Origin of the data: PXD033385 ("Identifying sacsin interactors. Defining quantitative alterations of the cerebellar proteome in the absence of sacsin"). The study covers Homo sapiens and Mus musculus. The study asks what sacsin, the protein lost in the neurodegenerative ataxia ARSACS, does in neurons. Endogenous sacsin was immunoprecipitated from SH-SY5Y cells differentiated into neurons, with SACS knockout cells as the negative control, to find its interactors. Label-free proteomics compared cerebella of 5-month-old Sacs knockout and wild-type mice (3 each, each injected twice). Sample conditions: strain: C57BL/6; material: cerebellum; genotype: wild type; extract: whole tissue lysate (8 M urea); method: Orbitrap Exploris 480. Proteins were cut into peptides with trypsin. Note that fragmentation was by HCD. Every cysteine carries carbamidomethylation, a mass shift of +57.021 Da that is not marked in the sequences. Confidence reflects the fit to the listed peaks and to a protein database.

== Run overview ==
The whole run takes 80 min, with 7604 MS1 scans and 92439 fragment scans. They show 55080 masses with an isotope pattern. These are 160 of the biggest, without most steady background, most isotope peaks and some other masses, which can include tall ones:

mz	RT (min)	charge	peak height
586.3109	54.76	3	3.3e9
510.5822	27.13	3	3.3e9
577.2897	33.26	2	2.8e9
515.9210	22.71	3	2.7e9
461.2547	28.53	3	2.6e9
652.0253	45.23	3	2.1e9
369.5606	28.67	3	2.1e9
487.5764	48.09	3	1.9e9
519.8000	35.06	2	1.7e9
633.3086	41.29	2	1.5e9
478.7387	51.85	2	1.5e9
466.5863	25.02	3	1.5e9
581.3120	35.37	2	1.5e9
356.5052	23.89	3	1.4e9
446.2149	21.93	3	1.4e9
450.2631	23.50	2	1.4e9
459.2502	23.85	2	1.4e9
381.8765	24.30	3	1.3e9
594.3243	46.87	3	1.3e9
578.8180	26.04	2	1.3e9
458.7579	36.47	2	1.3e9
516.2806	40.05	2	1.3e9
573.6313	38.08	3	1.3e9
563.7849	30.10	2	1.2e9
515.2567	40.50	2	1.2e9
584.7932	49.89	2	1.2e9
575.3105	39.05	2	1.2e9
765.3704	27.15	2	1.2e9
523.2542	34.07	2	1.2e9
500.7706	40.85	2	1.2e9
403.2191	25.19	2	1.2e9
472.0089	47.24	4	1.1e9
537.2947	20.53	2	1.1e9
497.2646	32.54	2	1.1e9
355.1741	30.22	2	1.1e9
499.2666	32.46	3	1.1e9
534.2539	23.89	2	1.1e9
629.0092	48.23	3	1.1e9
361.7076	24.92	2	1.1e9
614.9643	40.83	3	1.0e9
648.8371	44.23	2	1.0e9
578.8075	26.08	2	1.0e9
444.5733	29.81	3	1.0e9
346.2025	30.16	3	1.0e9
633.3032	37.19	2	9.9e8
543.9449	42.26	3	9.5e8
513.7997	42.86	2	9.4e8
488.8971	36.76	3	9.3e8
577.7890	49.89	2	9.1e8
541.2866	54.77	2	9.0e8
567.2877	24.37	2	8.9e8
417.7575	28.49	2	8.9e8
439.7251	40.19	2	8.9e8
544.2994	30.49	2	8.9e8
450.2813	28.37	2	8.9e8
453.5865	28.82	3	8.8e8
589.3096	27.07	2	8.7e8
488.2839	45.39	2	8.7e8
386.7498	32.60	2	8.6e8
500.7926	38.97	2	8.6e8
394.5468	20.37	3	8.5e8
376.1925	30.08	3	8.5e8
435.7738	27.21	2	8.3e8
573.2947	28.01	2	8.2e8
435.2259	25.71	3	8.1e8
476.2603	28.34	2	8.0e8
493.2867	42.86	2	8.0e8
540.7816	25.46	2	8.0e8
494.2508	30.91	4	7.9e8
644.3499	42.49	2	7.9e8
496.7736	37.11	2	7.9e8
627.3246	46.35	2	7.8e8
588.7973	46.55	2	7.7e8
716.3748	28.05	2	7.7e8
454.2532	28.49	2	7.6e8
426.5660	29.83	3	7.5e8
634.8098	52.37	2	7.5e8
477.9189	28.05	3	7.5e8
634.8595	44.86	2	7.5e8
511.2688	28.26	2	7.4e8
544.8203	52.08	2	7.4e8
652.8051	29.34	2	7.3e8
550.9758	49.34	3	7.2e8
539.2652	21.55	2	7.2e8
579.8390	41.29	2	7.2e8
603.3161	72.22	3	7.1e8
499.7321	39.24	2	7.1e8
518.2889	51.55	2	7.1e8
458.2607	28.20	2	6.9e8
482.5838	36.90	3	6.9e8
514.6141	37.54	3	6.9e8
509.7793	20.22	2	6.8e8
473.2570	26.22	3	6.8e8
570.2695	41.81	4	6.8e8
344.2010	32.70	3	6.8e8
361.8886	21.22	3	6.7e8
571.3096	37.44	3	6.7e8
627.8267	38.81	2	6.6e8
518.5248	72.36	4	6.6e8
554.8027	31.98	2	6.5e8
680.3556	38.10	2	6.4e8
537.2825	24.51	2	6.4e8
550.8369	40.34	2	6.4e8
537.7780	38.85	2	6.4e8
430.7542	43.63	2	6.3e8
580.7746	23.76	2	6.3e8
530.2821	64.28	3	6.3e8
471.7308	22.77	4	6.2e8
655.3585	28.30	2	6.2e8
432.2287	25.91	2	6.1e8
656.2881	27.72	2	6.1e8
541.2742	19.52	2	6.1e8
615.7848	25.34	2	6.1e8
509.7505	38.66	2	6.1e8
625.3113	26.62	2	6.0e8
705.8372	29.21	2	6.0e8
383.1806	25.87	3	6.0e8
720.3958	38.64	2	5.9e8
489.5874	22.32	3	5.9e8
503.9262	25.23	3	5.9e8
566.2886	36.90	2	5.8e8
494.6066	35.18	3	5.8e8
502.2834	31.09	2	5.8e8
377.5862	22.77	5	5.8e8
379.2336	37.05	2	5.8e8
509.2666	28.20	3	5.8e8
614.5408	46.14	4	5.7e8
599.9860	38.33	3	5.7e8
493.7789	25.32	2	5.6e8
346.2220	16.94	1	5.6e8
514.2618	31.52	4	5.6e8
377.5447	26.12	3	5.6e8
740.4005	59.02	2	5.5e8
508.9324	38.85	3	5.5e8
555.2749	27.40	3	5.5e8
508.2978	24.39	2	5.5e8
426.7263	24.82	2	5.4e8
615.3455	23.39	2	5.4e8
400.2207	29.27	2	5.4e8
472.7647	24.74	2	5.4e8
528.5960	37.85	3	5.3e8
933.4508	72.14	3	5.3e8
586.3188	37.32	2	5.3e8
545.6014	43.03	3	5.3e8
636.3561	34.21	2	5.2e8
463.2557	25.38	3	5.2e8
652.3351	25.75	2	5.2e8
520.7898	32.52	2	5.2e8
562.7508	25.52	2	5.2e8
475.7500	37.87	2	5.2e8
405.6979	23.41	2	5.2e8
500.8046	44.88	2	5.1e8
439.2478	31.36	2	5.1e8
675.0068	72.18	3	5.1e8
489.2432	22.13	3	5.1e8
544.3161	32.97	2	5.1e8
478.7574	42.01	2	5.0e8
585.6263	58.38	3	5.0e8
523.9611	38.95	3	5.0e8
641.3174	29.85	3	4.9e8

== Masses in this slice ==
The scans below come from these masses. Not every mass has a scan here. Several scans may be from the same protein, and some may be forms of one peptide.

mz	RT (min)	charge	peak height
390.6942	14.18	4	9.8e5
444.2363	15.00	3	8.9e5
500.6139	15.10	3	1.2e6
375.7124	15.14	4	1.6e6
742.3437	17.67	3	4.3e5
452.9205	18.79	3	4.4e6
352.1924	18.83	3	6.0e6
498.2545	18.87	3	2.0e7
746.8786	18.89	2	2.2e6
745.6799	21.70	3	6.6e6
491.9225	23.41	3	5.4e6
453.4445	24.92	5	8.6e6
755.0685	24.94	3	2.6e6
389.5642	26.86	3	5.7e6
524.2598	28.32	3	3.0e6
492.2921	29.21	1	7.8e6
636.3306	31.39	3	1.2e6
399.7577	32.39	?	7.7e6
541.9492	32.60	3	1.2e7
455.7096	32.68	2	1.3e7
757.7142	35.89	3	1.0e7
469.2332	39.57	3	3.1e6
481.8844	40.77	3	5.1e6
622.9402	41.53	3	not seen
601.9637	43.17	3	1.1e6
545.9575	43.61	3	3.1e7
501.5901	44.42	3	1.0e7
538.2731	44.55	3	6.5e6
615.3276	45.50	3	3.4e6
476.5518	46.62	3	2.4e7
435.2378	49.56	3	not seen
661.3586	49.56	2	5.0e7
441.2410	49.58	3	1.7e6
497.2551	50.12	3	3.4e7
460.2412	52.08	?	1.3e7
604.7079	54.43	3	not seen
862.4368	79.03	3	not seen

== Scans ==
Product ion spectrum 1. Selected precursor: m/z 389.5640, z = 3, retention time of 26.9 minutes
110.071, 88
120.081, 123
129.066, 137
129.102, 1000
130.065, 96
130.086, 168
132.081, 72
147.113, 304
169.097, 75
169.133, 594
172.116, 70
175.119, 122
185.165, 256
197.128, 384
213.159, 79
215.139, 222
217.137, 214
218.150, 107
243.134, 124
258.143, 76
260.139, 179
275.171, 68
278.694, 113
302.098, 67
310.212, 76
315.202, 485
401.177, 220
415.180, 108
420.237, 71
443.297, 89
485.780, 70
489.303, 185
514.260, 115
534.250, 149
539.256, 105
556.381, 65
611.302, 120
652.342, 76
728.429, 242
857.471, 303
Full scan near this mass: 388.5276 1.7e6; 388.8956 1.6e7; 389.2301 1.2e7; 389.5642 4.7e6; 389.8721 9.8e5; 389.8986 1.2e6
Putative peptide: PVIEGDLKPAK
Estimated confidence: 99%
Not ruled out: none found
Source protein: NADH dehydrogenase [ubiquinone] 1 alpha subcomplex subunit 8 (Ndufa8, Q9DCJ5)
Explained peaks: y1 147.113, y2 218.150, y3 315.202, y4 443.297, y5 556.381, y5(2+) 278.694, y7 728.429, y8 857.471, y9(2+) 485.780, b2 197.128, b3 310.212, b6 611.302, y1-H2O 129.102, y1-NH3 130.086, y8-H2O(2+) 420.237, a2 169.133, PA internal 169.097, VI-CO internal 185.165, VI internal 213.159, IE-CO internal 215.139, IE internal 243.134, EGD internal 302.098, IEGD internal 415.180

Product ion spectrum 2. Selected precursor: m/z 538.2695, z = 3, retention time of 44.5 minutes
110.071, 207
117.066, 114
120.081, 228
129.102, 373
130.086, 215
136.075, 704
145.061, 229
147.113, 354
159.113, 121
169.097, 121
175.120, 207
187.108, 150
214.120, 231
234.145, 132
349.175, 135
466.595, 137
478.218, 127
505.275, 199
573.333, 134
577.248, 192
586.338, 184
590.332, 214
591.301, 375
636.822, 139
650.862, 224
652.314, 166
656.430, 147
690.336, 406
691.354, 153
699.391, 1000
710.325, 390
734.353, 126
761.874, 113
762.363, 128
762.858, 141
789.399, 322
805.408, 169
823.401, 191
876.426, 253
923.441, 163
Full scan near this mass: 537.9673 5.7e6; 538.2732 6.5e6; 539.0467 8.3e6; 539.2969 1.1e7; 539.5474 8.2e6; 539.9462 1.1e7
Putative peptide: KVAQYM[+15.9949]ADVLEDSK
Estimated confidence: 99%
Not ruled out: none found
Source protein: V-type proton ATPase subunit C 1 (Atp6v1c1, Q9Z1G3)
Explained peaks: y1 147.113, y2 234.145, y3 349.175, y4 478.218, y5 591.301, y7 805.408, y8 876.426, b5 590.332, b8 923.441, b12(2+) 690.336, y1-H2O 129.102, y1-NH3 130.086, y13-NH3(2+) 734.353, immonium Y 136.075

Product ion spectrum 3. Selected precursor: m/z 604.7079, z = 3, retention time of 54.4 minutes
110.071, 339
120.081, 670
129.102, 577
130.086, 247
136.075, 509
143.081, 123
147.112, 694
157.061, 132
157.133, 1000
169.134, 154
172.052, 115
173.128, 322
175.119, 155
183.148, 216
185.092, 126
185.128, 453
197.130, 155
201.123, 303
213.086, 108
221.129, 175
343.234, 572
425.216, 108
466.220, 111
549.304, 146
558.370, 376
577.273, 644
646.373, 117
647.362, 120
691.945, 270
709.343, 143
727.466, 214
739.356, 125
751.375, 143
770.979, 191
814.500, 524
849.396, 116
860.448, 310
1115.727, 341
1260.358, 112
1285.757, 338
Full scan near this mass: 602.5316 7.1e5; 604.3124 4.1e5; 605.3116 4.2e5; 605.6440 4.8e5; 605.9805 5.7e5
Putative peptide: ALSSAGPIPIRPPIVPVK
Estimated confidence: 90%
Not ruled out: none found
Source protein: Protein MTSS 2 (Mtss2, Q6P9S0)
Explained peaks: y1 147.112, y3 343.234, y10 1115.727, y10(2+) 558.370, y13(2+) 691.945, y14(2+) 727.466, y15(2+) 770.979, y16(2+) 814.500, b2 185.128, y1-H2O 129.102, y1-NH3 130.086, a2 157.133, VP-CO internal 169.134, LS-CO internal 173.128, VP internal 197.130, LS internal 201.123

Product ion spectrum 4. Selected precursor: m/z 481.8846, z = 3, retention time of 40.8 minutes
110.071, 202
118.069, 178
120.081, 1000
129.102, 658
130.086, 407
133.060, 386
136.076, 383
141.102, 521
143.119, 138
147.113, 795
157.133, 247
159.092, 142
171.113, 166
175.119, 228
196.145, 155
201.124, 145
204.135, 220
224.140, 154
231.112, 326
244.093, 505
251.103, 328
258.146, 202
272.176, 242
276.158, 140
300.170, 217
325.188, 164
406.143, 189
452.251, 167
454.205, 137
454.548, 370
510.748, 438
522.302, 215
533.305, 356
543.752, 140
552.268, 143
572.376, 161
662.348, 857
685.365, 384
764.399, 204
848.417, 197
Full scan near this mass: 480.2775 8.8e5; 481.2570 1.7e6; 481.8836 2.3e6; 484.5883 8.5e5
Putative peptide: EFM[+15.9949]LCRWEEK
Estimated confidence: 90%
Not ruled out: none found
Source protein: NADH dehydrogenase [ubiquinone] 1 alpha subcomplex subunit 8 (Ndufa8, Q9DCJ5)
Explained peaks: y1 147.113, y2 276.158, y6(2+) 454.205, y7(2+) 510.748, y1-H2O 129.102, y1-NH3 130.086, y2-H2O 258.146, b3-H2O 406.143, immonium F 120.081, immonium W 159.092

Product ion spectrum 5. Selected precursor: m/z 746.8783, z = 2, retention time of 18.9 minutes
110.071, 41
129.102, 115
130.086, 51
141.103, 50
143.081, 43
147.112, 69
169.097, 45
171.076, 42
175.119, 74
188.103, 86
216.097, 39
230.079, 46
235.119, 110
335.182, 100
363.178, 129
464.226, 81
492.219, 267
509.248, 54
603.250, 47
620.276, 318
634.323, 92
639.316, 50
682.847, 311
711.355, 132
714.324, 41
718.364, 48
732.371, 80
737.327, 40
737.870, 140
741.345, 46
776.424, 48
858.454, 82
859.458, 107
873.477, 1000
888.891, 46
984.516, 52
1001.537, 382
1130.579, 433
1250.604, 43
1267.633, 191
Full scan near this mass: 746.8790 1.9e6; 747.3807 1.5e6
Putative peptide: AGPHEQPSATTLQR
Estimated confidence: 99%
Not ruled out: none found
Source protein: Protein MTSS 2 (Mtss2, Q6P9S0)
Explained peaks: y1 175.119, y7 776.424, y8 873.477, y9 1001.537, y10 1130.579, y11 1267.633, y11(2+) 634.323, y12(2+) 682.847, y13(2+) 711.355, b4 363.178, b5 492.219, b6 620.276, y9-NH3 984.516, y11-NH3 1250.604, b6-NH3 603.250, a4 335.182, a5 464.226, p-H2O(2+) 737.870, PH internal 235.119, immonium H 110.071

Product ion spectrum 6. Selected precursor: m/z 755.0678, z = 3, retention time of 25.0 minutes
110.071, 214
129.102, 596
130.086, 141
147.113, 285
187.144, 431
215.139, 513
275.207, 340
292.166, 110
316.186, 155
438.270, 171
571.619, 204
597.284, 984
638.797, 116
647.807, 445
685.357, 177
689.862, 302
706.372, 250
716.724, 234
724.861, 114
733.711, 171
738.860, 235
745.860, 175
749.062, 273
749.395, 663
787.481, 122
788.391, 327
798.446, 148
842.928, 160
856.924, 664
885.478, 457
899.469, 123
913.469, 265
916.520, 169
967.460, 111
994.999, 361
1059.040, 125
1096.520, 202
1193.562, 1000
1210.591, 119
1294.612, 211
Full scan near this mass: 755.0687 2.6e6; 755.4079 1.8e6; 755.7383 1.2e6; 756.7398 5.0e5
Putative peptide: DRTQIALSPNNHEVHIYKK
Estimated confidence: 99%
Not ruled out: none found
Source protein: Actin-related protein 2/3 complex subunit 1A (Arpc1a, Q9R0Q6)
Explained peaks: y1 147.113, y2 275.207, y3 438.270, y6 787.481, y7 916.520, y11(2+) 689.862, y18(3+) 716.724, b6 685.357, b7 798.446, b8 885.478, b13(2+) 738.860, b14(2+) 788.391, b15(2+) 856.924, b16(2+) 913.469, b17(2+) 994.999, b18(2+) 1059.040, y1-H2O 129.102, y1-NH3 130.086, y12-NH3(2+) 724.861, p-H2O(3+) 749.062, p-NH3(3+) 749.395, YK internal 292.166, immonium H 110.071

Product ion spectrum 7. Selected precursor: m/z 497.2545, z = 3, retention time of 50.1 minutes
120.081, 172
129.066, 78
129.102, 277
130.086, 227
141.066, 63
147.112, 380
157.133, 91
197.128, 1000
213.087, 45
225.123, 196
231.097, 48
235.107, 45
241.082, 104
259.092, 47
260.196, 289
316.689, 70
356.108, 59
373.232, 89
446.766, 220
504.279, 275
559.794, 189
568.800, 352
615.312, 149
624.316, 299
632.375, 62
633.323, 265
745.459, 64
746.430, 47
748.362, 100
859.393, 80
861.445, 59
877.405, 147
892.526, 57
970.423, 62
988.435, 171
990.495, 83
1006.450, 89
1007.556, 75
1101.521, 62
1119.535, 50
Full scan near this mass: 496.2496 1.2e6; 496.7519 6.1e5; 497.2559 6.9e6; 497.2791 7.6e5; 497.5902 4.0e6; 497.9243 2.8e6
Putative peptide: ELEE[-18.0106]DFIRSELK
Estimated confidence: 35%
Not ruled out: ELE[-18.0106]EDFIRSELK, probability 35%; E[-18.0106]LEEDFIRSELK, probability 20%
These differ only in where the modification sits.
Source protein: Coactosin-like protein (Cotl1, Q9CQI6)
Explained peaks under the best match: y1 147.112, y2 260.196, y5 632.375, y5(2+) 316.689, y6 745.459, y6(2+) 373.232, y7 892.526, y7(2+) 446.766, y8 1007.556, y8(2+) 504.279, y9(2+) 559.794, y10(2+) 624.316, b9 1101.521, y1-H2O 129.102, y1-NH3 130.086, y10-H2O(2+) 615.312, b2-H2O 225.123, EE[-18.0106]-CO internal 213.087, EE[-18.0106] internal 241.082, EE[-18.0106]D internal 356.108, immonium F 120.081

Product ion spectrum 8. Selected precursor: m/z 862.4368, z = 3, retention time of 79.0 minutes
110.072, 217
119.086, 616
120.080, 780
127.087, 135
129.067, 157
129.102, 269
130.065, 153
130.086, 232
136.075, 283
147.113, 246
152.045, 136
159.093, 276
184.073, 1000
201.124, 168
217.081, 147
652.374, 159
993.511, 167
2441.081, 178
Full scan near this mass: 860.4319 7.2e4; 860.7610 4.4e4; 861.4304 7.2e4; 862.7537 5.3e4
Putative peptide: no confident match

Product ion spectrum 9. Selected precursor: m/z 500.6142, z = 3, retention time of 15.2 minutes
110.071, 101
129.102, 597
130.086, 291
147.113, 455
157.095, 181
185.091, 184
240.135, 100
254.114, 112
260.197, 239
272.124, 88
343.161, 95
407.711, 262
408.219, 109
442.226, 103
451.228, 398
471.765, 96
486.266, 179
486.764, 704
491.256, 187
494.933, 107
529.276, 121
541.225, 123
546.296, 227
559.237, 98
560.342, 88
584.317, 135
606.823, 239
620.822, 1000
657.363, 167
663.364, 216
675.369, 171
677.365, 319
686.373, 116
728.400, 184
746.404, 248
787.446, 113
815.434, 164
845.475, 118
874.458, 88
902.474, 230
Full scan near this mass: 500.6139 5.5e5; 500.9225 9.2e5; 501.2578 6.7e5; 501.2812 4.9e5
Putative peptide: LRGQEAAQRTELK
Estimated confidence: 90%
Not ruled out: none found
Source protein: Nuclear mitotic apparatus protein 1 (Numa1, E9Q7G0)
Explained peaks: y1 147.113, y2 260.197, y7 845.475, b5 584.317, b11(2+) 620.822, b12(2+) 677.365, y1-H2O 129.102, y1-NH3 130.086, y11-H2O(2+) 606.823, EAA-H2O internal 254.114, EAA internal 272.124
Looks chimeric with: EKDDAPVADGVEKK, 3+, precursor 500.92. Ions: b5 559.237, y5 560.342, y6 675.369, y7 746.404

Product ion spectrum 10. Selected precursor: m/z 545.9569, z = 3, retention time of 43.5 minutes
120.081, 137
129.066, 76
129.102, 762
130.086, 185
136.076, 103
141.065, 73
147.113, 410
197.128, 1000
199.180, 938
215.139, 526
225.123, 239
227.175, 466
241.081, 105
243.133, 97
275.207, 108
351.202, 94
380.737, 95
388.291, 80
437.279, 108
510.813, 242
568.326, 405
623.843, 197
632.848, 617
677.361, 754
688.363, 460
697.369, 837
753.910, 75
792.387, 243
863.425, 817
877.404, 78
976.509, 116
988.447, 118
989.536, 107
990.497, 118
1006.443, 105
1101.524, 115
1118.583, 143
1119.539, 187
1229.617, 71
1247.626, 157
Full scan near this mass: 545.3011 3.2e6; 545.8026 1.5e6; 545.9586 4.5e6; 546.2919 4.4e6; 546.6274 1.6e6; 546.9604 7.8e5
Putative peptide: ELEEDFIRSELKK
Estimated confidence: 99%
Not ruled out: none found
Source protein: Coactosin-like protein (Cotl1, Q9CQI6)
Explained peaks: y1 147.113, y2 275.207, y3 388.291, y6(2+) 380.737, y7(2+) 437.279, y8(2+) 510.813, y9(2+) 568.326, y10(2+) 632.848, y11(2+) 697.369, y12(2+) 753.910, b2 243.133, b9 1119.539, y1-H2O 129.102, y1-NH3 130.086, y10-H2O(2+) 623.843, y11-H2O(2+) 688.363, b2-H2O 225.123, b9-H2O 1101.524, a2 215.139, immonium F 120.081
Looks chimeric with: LLADPTGAFGK, 2+, precursor 545.30. Ions: b2 227.175, y3 351.202, y7 677.361, y8 792.387, y9 863.425, y10 976.509

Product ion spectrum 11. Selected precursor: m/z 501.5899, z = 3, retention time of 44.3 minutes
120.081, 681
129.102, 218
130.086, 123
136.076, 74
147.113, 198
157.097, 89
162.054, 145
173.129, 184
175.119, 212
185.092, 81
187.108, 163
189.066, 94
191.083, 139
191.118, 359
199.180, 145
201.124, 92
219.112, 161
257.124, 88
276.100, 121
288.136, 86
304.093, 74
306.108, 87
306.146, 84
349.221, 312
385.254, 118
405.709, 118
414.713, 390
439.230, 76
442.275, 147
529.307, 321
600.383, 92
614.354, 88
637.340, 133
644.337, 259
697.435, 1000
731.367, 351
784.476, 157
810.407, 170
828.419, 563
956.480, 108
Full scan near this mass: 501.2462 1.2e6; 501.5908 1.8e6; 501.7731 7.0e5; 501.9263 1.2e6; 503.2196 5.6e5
Putative peptide: AFSIQGAPSDSGPLR
Estimated confidence: 99%
Not ruled out: none found
Source protein: Amphiphysin (Amph, Q7TQF7)
Explained peaks: y1 175.119, y3 385.254, y4 442.275, y5 529.307, y6 644.337, y7 731.367, y8 828.419, y8(2+) 414.713, y10 956.480, b2 219.112, b3 306.146, y8-H2O 810.407, y8-H2O(2+) 405.709, b3-H2O 288.136, a2 191.118, PS-CO internal 157.097, SI-CO internal 173.129, PS internal 185.092, SI internal 201.124, QGA internal 257.124, immonium F 120.081

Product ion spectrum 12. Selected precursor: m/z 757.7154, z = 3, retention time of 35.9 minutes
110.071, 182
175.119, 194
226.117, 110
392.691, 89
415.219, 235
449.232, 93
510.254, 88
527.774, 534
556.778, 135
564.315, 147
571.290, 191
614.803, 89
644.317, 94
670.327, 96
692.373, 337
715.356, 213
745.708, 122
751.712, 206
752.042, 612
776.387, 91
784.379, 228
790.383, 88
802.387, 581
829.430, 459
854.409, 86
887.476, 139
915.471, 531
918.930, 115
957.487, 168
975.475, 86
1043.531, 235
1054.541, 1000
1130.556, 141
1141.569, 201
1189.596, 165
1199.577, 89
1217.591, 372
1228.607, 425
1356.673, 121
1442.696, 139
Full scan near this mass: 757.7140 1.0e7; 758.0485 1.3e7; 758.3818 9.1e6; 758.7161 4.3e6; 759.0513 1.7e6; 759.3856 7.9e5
Putative peptide: IRENMASLQSSPQHQELFR
Estimated confidence: 99%
Not ruled out: none found
Source protein: Very long-chain specific acyl-CoA dehydrogenase, mitochondrial (Acadvl, P50544)
Explained peaks: y1 175.119, y4 564.315, y5 692.373, y6 829.430, y6(2+) 415.219, y7 957.487, y8 1054.541, y8(2+) 527.774, y9 1141.569, y9(2+) 571.290, y10 1228.607, y10(2+) 614.803, y11 1356.673, b5 644.317, b6 715.356, b7 802.387, b8 915.471, b9 1043.531, b10 1130.556, b11 1217.591, b13 1442.696, b14(2+) 790.383, b15(2+) 854.409, b16(2+) 918.930, b17(2+) 975.475, y11-NH3(2+) 670.327, b7-H2O 784.379, b7-H2O(2+) 392.691, b8-H2O(2+) 449.232, b10-H2O(2+) 556.778, b11-H2O 1199.577, a8 887.476, a11 1189.596, p-H2O(3+) 751.712, p-NH3(3+) 752.042, PQ internal 226.117, immonium H 110.071

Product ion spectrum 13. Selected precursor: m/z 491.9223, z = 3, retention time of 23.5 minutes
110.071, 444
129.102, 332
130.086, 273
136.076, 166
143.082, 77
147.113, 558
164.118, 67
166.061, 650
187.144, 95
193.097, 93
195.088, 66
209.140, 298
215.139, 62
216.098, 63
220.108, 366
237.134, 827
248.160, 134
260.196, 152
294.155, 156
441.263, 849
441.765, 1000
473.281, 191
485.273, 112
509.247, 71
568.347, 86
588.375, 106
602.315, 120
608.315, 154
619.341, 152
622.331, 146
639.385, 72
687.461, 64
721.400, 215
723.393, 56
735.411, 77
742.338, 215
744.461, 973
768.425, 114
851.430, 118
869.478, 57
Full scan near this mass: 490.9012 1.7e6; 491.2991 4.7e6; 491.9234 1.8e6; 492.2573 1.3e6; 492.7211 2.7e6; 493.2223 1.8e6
Putative peptide: VPSAESGGGLQSSAVK
Estimated confidence: 60%
Not ruled out: none found
Source protein: MICOS complex subunit Mic25 (Chchd6, Q91VN4), if the peptide is right
Explained peaks: y1 147.113, y6 619.341, b9 742.338, y1-H2O 129.102, y1-NH3 130.086, y5-H2O 473.281, y6-NH3 602.315
Looks chimeric with: VHGVSQLIK, 2+, precursor 490.80. Ions: b2 237.134, y2 260.196, b3 294.155, y5 588.375, b6 608.315, b7 721.400, y7 744.461

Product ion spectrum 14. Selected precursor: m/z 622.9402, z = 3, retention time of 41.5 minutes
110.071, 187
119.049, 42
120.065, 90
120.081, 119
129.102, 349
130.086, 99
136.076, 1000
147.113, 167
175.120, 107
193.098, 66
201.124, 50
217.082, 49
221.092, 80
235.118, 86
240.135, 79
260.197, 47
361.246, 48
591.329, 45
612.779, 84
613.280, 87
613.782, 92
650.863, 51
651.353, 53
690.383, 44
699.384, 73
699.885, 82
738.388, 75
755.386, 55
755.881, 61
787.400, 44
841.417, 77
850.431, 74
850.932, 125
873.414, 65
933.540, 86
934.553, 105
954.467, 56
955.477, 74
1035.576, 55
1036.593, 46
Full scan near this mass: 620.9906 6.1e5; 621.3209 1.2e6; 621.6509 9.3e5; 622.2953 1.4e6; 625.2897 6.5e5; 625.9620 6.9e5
Putative peptide: unidentified

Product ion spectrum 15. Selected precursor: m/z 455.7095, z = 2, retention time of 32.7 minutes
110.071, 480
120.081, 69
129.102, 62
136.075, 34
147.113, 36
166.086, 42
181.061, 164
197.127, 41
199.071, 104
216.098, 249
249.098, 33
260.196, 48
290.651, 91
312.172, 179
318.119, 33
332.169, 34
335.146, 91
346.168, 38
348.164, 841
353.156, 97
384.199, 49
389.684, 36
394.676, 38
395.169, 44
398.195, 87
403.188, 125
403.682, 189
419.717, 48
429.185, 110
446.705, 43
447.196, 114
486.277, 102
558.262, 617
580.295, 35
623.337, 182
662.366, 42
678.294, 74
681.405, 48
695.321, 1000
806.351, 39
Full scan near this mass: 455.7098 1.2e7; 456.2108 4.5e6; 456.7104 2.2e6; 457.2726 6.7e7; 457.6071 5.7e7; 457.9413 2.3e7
Putative peptide: no reliable match

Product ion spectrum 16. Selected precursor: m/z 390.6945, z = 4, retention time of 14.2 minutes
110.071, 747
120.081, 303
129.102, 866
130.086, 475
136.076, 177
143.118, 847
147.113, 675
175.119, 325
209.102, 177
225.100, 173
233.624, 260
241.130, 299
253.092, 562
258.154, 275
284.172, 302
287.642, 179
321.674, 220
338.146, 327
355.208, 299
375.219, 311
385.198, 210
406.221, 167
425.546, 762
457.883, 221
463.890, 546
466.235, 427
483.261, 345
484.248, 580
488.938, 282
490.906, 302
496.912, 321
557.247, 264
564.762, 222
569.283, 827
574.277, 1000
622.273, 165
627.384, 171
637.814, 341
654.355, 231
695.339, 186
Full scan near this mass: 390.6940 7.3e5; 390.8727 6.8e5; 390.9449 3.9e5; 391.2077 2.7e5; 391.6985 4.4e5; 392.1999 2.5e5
Putative peptide: AVDHATNRTQFGDK
Estimated confidence: 99%
Not ruled out: none found
Source protein: Very long-chain specific acyl-CoA dehydrogenase, mitochondrial (Acadvl, P50544)
Explained peaks: y1 147.113, y4 466.235, y6 695.339, y10(2+) 569.283, y11(2+) 637.814, y11(3+) 425.546, y12(3+) 463.890, y13(3+) 496.912, y1-H2O 129.102, y1-NH3 130.086, a2 143.118, HA internal 209.102, DH-CO internal 225.100, DH internal 253.092, RT internal 258.154, immonium H 110.071, immonium F 120.081

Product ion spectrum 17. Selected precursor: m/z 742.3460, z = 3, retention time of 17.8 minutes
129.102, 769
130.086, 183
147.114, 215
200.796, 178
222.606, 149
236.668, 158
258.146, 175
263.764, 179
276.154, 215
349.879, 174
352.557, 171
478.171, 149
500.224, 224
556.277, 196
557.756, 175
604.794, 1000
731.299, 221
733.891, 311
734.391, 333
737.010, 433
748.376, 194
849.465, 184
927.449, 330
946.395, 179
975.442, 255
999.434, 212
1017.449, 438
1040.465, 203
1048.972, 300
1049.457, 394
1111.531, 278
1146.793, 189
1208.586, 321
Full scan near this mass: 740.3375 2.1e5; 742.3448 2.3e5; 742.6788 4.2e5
Putative peptide: KDEENDSKAPPHELTEEEK
Estimated confidence: 90%
Not ruled out: none found
Source protein: Cytoplasmic dynein 1 intermediate chain 2 (Dync1i2, O88487)
Explained peaks: y1 147.114, y2 276.154, y6 748.376, y9 1111.531, y10 1208.586, y10(2+) 604.794, y18(2+) 1048.972, b9 1017.449, b10(2+) 557.756, b17(2+) 975.442, y1-H2O 129.102, y1-NH3 130.086, y2-H2O 258.146, y18-NH3(2+) 1040.465, b9-H2O 999.434, b9-H2O(2+) 500.224

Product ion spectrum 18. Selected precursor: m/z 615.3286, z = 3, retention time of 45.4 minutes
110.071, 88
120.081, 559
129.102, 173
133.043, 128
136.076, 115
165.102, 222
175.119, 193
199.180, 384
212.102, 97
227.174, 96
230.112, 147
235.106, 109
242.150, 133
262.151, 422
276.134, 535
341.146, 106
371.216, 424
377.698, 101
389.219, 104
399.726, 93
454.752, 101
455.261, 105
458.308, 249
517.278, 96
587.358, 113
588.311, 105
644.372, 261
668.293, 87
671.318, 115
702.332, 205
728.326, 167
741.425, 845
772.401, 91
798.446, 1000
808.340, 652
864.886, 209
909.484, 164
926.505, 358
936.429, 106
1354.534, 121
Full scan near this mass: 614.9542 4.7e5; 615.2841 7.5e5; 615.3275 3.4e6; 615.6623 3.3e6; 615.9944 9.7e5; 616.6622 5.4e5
Putative peptide: FQLQATTQQGPGEAIVR
Estimated confidence: 99%
Not ruled out: none found
Source protein: Neural cell adhesion molecule L1 (L1cam, Q6PGJ3)
Explained peaks: y1 175.119, y4 458.308, y6 644.372, y7 741.425, y7(2+) 371.216, y8 798.446, y8(2+) 399.726, y9 926.505, b2 276.134, b3 389.219, b4 517.278, b5 588.311, y9-NH3 909.484, y9-H2O(2+) 454.752, b7-H2O 772.401, GPG internal 212.102, TQ internal 230.112, QL internal 242.150, GPGE internal 341.146, immonium F 120.081

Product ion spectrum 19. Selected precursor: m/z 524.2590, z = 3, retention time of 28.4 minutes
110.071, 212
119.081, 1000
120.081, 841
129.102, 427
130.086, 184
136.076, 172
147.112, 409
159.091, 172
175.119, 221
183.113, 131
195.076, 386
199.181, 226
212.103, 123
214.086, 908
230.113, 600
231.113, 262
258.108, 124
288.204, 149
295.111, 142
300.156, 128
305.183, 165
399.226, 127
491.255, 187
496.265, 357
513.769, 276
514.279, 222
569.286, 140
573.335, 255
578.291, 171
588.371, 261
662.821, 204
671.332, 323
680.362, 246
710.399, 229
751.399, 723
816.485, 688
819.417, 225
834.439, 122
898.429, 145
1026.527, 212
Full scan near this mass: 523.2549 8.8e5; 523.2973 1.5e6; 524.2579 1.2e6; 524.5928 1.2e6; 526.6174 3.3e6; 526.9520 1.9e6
Putative peptide: TQWESTQHGVELR
Estimated confidence: 99%
Not ruled out: none found
Source protein: Utrophin (Utrn, E9Q6R7)
Explained peaks: y1 175.119, y2 288.204, y5 573.335, y6 710.399, y9 1026.527, y9(2+) 513.769, y10(2+) 578.291, y11(2+) 671.332, b2 230.113, y10-H2O(2+) 569.286, y11-NH3(2+) 662.821, b2-H2O 212.103, GVEL internal 399.226, immonium H 110.071, immonium W 159.091

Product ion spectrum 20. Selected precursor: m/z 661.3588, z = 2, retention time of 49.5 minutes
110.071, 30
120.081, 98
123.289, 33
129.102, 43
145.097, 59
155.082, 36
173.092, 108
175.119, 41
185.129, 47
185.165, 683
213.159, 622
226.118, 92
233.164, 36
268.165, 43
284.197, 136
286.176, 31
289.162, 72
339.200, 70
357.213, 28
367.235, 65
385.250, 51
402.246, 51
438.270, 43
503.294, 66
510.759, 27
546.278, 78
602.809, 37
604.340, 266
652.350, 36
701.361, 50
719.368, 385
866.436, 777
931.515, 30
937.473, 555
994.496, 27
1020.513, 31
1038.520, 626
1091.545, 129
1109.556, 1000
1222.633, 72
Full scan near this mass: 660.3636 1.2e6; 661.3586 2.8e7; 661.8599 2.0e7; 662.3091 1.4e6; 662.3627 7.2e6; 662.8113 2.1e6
Putative peptide: VLATAFDTTLGGR
Estimated confidence: 99%
Not ruled out: none found
Source protein: Heat shock 70 kDa protein 4 (Hspa4, Q61316)
Explained peaks: y1 175.119, y3 289.162, y4 402.246, y5 503.294, y6 604.340, y7 719.368, y8 866.436, y9 937.473, y10 1038.520, y11 1109.556, y12 1222.633, b2 213.159, b3 284.197, y7-H2O 701.361, y10-H2O 1020.513, y10-H2O(2+) 510.759, y11-H2O 1091.545, y11-H2O(2+) 546.278, b4-H2O 367.235, b5-H2O 438.270, a2 185.165, p-H2O(2+) 652.350, AT-CO internal 145.097, AT-H2O internal 155.082, AT internal 173.092, LA internal 185.129, LAT-H2O internal 268.165, LAT internal 286.176, LATA internal 357.213, immonium F 120.081

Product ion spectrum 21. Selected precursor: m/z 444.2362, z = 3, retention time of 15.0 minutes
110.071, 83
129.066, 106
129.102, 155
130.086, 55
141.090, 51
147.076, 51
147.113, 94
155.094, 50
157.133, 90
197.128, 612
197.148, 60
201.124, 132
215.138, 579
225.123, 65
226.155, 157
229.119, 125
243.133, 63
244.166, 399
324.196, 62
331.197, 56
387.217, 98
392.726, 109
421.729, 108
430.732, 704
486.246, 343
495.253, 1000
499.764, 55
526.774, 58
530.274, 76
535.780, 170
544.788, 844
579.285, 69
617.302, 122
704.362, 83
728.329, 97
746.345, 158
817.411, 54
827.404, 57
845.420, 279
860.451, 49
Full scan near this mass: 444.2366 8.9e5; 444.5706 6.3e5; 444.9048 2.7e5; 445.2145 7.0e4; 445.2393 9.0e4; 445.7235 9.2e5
Putative peptide: EIVESGRGTASPK
Estimated confidence: 99%
Not ruled out: none found
Source protein: Huntingtin-interacting protein 1 (Hip1, Q8VD75)
Explained peaks: y1 147.113, y2 244.166, y3 331.197, y8(2+) 387.217, y9 860.451, y9(2+) 430.732, y10(2+) 495.253, y11(2+) 544.788, b2 243.133, y1-H2O 129.102, y1-NH3 130.086, y2-H2O 226.155, y9-H2O(2+) 421.729, y10-H2O(2+) 486.246, y11-H2O(2+) 535.780, b2-H2O 225.123, b3-H2O 324.196, a2 215.138, VE-CO internal 201.124, VE internal 229.119

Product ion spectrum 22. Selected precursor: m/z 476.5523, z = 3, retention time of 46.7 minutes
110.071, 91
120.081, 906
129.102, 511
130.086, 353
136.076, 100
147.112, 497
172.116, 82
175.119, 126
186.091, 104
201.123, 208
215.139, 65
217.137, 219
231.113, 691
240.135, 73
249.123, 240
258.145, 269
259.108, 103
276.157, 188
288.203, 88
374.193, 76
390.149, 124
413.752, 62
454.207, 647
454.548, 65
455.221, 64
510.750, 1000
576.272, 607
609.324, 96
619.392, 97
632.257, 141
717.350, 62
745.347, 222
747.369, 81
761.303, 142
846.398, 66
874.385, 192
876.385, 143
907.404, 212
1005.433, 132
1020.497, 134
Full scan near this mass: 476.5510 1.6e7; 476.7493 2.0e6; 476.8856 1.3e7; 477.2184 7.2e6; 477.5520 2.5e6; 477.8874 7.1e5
Against scan 4, this peptide measures about 16.00 Da lighter. Shared peaks include scan 4's y1, y2, y6(2+) and y7(2+).
Putative peptide: EFMLCRWEEK
Estimated confidence: 99%
Not ruled out: none found
Source protein: NADH dehydrogenase [ubiquinone] 1 alpha subcomplex subunit 8 (Ndufa8, Q9DCJ5)
Explained peaks: y1 147.112, y2 276.157, y5 747.369, y5(2+) 374.193, y6 907.404, y6(2+) 454.207, y7 1020.497, y7(2+) 510.750, y8(2+) 576.272, y1-H2O 129.102, y1-NH3 130.086, y2-H2O 258.145, b2-H2O 259.108, b3-H2O 390.149, b7-H2O 1005.433, b9-H2O(2+) 632.257, a2 249.123, immonium F 120.081

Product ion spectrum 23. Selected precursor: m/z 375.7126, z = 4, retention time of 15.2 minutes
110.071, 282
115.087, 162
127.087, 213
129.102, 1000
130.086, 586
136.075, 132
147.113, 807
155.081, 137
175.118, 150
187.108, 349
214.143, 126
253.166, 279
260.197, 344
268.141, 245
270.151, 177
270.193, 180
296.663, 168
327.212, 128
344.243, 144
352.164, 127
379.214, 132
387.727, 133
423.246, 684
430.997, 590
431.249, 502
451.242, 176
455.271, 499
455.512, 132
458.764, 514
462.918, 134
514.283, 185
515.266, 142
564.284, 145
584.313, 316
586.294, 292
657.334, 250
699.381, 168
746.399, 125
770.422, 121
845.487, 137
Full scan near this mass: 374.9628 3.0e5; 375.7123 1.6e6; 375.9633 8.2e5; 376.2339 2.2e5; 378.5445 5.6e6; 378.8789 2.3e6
The same neutral mass as scan 9, in a different charge state and at about the same time. The peaks in common include scan 9's b5, y1, y2 and y7.
Putative peptide: LRGQEAAQRTELK
Estimated confidence: 99%
Not ruled out: none found
Source protein: Nuclear mitotic apparatus protein 1 (Numa1, E9Q7G0)
Explained peaks: y1 147.113, y2 260.197, y6(2+) 387.727, y7 845.487, y7(2+) 423.246, y8(2+) 458.764, y12(3+) 462.918, b2 270.193, b3 327.212, b4 455.271, b5 584.313, y1-H2O 129.102, y1-NH3 130.086, y6-NH3(2+) 379.214, y9-H2O(2+) 514.283, b2-NH3 253.166, b2-NH3(2+) 127.087

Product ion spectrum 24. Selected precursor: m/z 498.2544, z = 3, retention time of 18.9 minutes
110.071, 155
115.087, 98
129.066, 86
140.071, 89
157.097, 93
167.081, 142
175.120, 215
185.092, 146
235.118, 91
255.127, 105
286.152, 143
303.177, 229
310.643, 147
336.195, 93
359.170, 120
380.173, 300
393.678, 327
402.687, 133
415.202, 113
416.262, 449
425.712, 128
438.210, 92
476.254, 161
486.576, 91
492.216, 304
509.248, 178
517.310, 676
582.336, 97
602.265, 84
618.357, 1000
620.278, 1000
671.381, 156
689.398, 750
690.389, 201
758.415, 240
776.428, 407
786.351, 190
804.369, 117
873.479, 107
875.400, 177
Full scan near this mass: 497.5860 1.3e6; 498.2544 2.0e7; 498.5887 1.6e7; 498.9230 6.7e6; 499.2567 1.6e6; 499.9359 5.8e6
The same neutral mass as scan 5, at another charge and at about the same time. Recurring here: scan 5's b5, b6, y1, y7 and y8.
Putative peptide: AGPHEQPSATTLQR
Estimated confidence: 99%
Not ruled out: none found
Source protein: Protein MTSS 2 (Mtss2, Q6P9S0)
Explained peaks: y1 175.120, y2 303.177, y3 416.262, y4 517.310, y5 618.357, y6 689.398, y7 776.428, y8 873.479, b2 129.066, b5 492.216, b6 620.278, b6(2+) 310.643, b7(2+) 359.170, b8 804.369, b8(2+) 402.687, b9 875.400, b9(2+) 438.210, y2-NH3 286.152, y6-H2O 671.381, y6-H2O(2+) 336.195, y7-H2O 758.415, b6-H2O 602.265, b8-H2O 786.351, b8-H2O(2+) 393.678, PS-CO internal 157.097, PS-H2O internal 167.081, PS internal 185.092, PH internal 235.118, immonium H 110.071

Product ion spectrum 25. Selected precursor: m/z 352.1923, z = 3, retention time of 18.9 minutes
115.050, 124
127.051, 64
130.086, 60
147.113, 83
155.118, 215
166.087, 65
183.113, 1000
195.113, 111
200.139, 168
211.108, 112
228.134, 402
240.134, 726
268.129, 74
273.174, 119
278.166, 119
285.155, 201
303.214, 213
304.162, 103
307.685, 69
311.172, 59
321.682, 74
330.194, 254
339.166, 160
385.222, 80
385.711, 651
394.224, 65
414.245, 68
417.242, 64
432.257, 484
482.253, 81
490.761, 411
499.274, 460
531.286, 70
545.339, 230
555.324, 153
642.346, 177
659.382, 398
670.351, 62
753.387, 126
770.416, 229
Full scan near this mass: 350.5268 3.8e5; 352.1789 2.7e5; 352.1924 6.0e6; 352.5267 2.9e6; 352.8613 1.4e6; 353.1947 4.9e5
Putative peptide: GNLQ[-17.0265]NLERK
Estimated confidence: 70%
Not ruled out: none found
Source protein: V-type proton ATPase subunit C 1 (Atp6v1c1, Q9Z1G3), if the peptide is right
Explained peaks: y1 147.113, y2 303.214, y3 432.257, y4 545.339, y4(2+) 273.174, y5 659.382, y5(2+) 330.194, y6 770.416, y6(2+) 385.711, y8(2+) 499.274, b3 285.155, y1-NH3 130.086, y3-H2O 414.245, y5-NH3(2+) 321.682, y6-NH3 753.387, y8-NH3(2+) 490.761, b3-NH3 268.129, NL-CO internal 200.139, NL internal 228.134, NLQ[-17.0265] internal 339.166

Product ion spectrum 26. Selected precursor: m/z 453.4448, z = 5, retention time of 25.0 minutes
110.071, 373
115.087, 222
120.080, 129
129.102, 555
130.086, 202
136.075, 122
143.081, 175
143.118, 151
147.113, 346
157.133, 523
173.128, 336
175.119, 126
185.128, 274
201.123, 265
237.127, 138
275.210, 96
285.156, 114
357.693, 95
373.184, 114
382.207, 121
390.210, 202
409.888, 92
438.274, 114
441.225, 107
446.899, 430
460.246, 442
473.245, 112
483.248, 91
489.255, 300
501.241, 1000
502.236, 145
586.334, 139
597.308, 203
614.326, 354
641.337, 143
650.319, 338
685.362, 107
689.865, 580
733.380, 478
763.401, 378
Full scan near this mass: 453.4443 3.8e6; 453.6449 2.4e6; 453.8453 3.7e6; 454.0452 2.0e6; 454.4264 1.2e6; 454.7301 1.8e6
The same neutral mass as scan 6, in a different charge state and at about the same time. Recurring here: that scan's b6, y1, y2, y3 and y11(2+).
Putative peptide: DRTQIALSPNNHEVHIYKK
Estimated confidence: 99%
Not ruled out: none found
Source protein: Actin-related protein 2/3 complex subunit 1A (Arpc1a, Q9R0Q6)
Explained peaks: y1 147.113, y2 275.210, y3 438.274, y10(2+) 641.337, y11(2+) 689.865, y11(3+) 460.246, y12(2+) 733.380, y12(3+) 489.255, b3 373.184, b4 501.241, b5 614.326, b6 685.362, y1-H2O 129.102, y1-NH3 130.086, a4 473.245, a5 586.334, IA-CO internal 157.133, LS-CO internal 173.128, IA internal 185.128, LS internal 201.123, immonium H 110.071, immonium Y 136.075

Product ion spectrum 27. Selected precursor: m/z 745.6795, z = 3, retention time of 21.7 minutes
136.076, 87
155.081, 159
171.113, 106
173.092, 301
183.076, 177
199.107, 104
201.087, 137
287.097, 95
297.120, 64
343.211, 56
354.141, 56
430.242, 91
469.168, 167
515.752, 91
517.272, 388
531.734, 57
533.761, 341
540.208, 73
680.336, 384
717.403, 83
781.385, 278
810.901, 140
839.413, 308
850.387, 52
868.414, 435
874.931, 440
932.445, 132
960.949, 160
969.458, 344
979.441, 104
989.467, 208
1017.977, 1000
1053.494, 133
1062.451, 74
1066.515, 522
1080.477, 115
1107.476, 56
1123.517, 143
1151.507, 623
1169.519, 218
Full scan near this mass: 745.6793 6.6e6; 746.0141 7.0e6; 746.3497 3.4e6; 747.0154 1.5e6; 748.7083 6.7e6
Putative peptide: EAGGGDAGPRETAPTSTYSSPAR
Estimated confidence: 99%
Not ruled out: none found
Source protein: Heat shock 70 kDa protein 12A (Hspa12a, Q8K0U4)
Explained peaks: y3 343.211, y4 430.242, y5 517.272, y6 680.336, y7 781.385, y8 868.414, y9 969.458, y10 1066.515, y10(2+) 533.761, y15(2+) 810.901, y16(2+) 839.413, y17(2+) 874.931, y18(2+) 932.445, y19(2+) 960.949, y20(2+) 989.467, y21(2+) 1017.977, y22(2+) 1053.494, b2 201.087, b13 1169.519, b2-H2O 183.076, b4-H2O 297.120, b5-H2O 354.141, b6-H2O 469.168, b7-H2O 540.208, b10-H2O 850.387, b12-H2O 1080.477, b13-H2O 1151.507, a2 173.092, GP internal 155.081, PT-CO internal 171.113, PT internal 199.107, GGGD internal 287.097, immonium Y 136.076

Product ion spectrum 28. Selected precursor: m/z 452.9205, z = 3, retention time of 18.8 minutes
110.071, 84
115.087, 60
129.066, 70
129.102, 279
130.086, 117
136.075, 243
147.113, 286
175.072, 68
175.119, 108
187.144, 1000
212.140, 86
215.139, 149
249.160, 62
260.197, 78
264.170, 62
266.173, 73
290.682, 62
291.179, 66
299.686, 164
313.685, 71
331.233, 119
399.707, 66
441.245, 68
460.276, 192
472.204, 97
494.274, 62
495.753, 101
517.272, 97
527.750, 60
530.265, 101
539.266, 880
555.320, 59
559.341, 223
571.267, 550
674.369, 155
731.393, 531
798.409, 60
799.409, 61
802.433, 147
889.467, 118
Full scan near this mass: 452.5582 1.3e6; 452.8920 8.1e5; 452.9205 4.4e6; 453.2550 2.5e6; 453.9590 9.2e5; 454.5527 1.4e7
Putative peptide: KKGGPSAGDVEAIK
Estimated confidence: 99%
Not ruled out: none found
Source protein: U2 small nuclear ribonucleoprotein A' (Snrpa1, P57784)
Explained peaks: y1 147.113, y2 260.197, y3 331.233, y4 460.276, y5 559.341, y6 674.369, y7 731.393, y8 802.433, y9 889.467, b2(2+) 129.102, b6 555.320, b7(2+) 313.685, b9 798.409, b9(2+) 399.707, y1-NH3 130.086, b9 13C 799.409

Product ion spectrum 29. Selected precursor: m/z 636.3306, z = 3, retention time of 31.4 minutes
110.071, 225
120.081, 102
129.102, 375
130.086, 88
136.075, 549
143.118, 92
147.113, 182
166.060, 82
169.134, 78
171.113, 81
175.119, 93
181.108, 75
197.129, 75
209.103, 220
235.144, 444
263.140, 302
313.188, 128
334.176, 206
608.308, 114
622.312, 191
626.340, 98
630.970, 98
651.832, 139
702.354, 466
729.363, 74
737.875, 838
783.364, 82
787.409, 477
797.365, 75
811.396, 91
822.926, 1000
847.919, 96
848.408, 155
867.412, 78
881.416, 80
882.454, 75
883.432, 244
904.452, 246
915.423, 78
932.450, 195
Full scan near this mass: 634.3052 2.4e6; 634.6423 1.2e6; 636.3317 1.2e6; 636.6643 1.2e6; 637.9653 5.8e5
Putative peptide: VYAVATSTNTPCTRIPR
Estimated confidence: 99%
Not ruled out: none found
Source protein: Cleavage and polyadenylation specificity factor subunit 1 (Cpsf1, Q9EPU4)
Explained peaks: y1 175.119, y10(2+) 608.308, y11(2+) 651.832, y12(2+) 702.354, y13(2+) 737.875, y14(2+) 787.409, y15(2+) 822.926, y16(2+) 904.452, b2 263.140, b3 334.176, y5-NH3(2+) 313.188, y7-NH3 882.454, y13-NH3(2+) 729.363, a2 235.144, AV-CO internal 143.118, AV internal 171.113, immonium Y 136.075

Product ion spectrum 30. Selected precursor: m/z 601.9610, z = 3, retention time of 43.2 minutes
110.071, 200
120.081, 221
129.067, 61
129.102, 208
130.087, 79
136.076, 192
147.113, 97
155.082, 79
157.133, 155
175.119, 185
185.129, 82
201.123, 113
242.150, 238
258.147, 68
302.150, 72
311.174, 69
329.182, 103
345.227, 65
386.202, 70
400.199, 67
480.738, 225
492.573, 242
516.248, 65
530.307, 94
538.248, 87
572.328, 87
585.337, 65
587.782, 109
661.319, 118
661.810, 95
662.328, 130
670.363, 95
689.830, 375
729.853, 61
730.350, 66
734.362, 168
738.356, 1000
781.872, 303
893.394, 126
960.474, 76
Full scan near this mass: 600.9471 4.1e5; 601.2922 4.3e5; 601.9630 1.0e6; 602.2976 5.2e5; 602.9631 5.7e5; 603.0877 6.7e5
Putative peptide: AGLSPGFVDMGAEPGRSR
Estimated confidence: 90%
Not ruled out: none found
Source protein: Lysophospholipid acyltransferase LPCAT4 (Lpcat4, Q6NVG1)
Explained peaks: y1 175.119, y5 572.328, y9 960.474, y9(2+) 480.738, y10(2+) 538.248, y11(2+) 587.782, y12(2+) 661.319, y13(2+) 689.830, y14(2+) 738.356, y15(2+) 781.872, b2 129.067, b3 242.150, b4 329.182, b4-H2O 311.174, PG internal 155.082, LS internal 201.123, GLS internal 258.147, PGF internal 302.150, PGFVD internal 516.248, immonium F 120.081

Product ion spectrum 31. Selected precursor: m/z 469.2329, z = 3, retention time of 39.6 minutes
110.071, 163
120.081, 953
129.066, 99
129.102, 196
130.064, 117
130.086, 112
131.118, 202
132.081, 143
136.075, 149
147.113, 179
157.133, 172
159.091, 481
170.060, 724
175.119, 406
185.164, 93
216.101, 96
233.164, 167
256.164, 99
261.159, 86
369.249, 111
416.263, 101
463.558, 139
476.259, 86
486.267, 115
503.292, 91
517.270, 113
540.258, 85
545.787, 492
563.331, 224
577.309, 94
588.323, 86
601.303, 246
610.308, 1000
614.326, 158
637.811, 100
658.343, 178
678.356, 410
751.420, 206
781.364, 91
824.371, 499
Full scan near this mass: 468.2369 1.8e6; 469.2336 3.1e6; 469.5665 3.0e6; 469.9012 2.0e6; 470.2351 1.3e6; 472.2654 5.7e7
Putative peptide: WEALRVESMER
Estimated confidence: 70%
Not ruled out: none found
Source protein: Utrophin (Utrn, E9Q6R7), if the peptide is right
Explained peaks: y1 175.119, y9(2+) 545.787, y10(2+) 610.308, y10-H2O(2+) 601.303, p-NH3(3+) 463.558, immonium W 159.091

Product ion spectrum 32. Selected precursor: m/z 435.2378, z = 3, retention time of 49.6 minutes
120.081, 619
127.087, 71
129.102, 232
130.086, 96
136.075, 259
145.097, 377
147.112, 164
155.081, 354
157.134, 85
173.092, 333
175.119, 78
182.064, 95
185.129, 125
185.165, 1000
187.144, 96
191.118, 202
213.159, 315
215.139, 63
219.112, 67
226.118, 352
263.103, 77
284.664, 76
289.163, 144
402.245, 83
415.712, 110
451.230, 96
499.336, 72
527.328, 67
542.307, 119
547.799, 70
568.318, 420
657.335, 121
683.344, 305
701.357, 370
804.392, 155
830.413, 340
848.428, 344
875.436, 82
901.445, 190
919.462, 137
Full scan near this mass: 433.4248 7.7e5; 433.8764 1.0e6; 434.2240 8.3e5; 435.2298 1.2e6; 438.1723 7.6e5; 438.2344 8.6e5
Putative peptide: VLATAFDT[-18.0106]TLGGR
Estimated confidence: 40%
Not ruled out: VLATAFDTT[-18.0106]LGGR, probability 40%; VLATAFD[-18.0106]TTLGGR, probability 10%
These differ only in where the modification sits.
Source protein: Heat shock 70 kDa protein 4 (Hspa4, Q61316)
Explained peaks under the best match: y1 175.119, y3 289.163, y4 402.245, y7 701.357, y8 848.428, y9 919.462, b2 213.159, y6-H2O 568.318, y6-H2O(2+) 284.664, y7-H2O 683.344, y8-H2O 830.413, y8-H2O(2+) 415.712, y9-H2O 901.445, y9-H2O(2+) 451.230, a2 185.165, AT-CO internal 145.097, AT-H2O internal 155.081, LA-CO internal 157.134, AT internal 173.092, LA internal 185.129, TL-CO internal 187.144, AF-CO internal 191.118, TL internal 215.139, AF internal 219.112, FD internal 263.103, immonium F 120.081

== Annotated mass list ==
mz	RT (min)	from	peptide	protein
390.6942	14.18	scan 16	AVDHATNRTQFGDK	Acadvl
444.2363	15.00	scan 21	EIVESGRGTASPK	Hip1
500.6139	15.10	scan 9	LRGQEAAQRTELK	Numa1
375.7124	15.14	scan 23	LRGQEAAQRTELK	Numa1
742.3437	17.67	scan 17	KDEENDSKAPPHELTEEEK	Dync1i2
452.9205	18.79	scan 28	KKGGPSAGDVEAIK	Snrpa1
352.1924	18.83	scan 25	GNLQ[-17.0265]NLERK (uncertain)	Atp6v1c1, if the peptide is right
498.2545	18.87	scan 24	AGPHEQPSATTLQR	Mtss2
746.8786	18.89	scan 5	AGPHEQPSATTLQR	Mtss2
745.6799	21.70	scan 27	EAGGGDAGPRETAPTSTYSSPAR	Hspa12a
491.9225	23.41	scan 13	VPSAESGGGLQSSAVK (uncertain)	Chchd6, if the peptide is right
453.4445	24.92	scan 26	DRTQIALSPNNHEVHIYKK	Arpc1a
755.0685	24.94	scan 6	DRTQIALSPNNHEVHIYKK	Arpc1a
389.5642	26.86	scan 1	PVIEGDLKPAK	Ndufa8
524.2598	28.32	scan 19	TQWESTQHGVELR	Utrn
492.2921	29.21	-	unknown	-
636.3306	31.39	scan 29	VYAVATSTNTPCTRIPR	Cpsf1
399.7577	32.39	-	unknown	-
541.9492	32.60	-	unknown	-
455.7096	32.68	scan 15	unknown	-
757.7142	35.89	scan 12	IRENMASLQSSPQHQELFR	Acadvl
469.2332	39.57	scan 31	WEALRVESMER (uncertain)	Utrn, if the peptide is right
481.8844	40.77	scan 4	EFM[+15.9949]LCRWEEK	Ndufa8
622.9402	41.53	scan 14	unknown	-
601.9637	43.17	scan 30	AGLSPGFVDMGAEPGRSR	Lpcat4
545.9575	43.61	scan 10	ELEEDFIRSELKK	Cotl1
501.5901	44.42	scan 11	AFSIQGAPSDSGPLR	Amph
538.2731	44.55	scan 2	KVAQYM[+15.9949]ADVLEDSK	Atp6v1c1
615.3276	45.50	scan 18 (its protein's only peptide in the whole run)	FQLQATTQQGPGEAIVR	L1cam (rests on one peptide)
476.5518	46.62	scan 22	EFMLCRWEEK	Ndufa8
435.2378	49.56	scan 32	VLATAFDT[-18.0106]TLGGR (site uncertain)	Hspa4
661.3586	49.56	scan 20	VLATAFDTTLGGR	Hspa4
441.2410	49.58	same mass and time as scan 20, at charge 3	VLATAFDTTLGGR	Hspa4
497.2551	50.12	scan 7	ELEE[-18.0106]DFIRSELK (site uncertain)	Cotl1
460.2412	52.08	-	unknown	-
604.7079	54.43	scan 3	ALSSAGPIPIRPPIVPVK	Mtss2
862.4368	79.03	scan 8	unknown	-

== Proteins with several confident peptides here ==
- Scans 1, 4 and 22: 2 peptides of NADH dehydrogenase [ubiquinone] 1 alpha subcomplex subunit 8 (Ndufa8, Q9DCJ5). These scans cover residues 42-51 and 152-162 of its 172 residues.
- Scans 3, 5 and 24: 2 peptides of Protein MTSS 2 (Mtss2, Q6P9S0). These scans cover residues 344-357 and 540-557 of its 715 residues.
- Scans 7 and 10: 2 peptides of Coactosin-like protein (Cotl1, Q9CQI6). These scans cover residues 119-131 of its 142 residues.
- Scans 12 and 16: 2 peptides of Very long-chain specific acyl-CoA dehydrogenase, mitochondrial (Acadvl, P50544). These scans cover residues 360-373 and 615-633 of its 656 residues.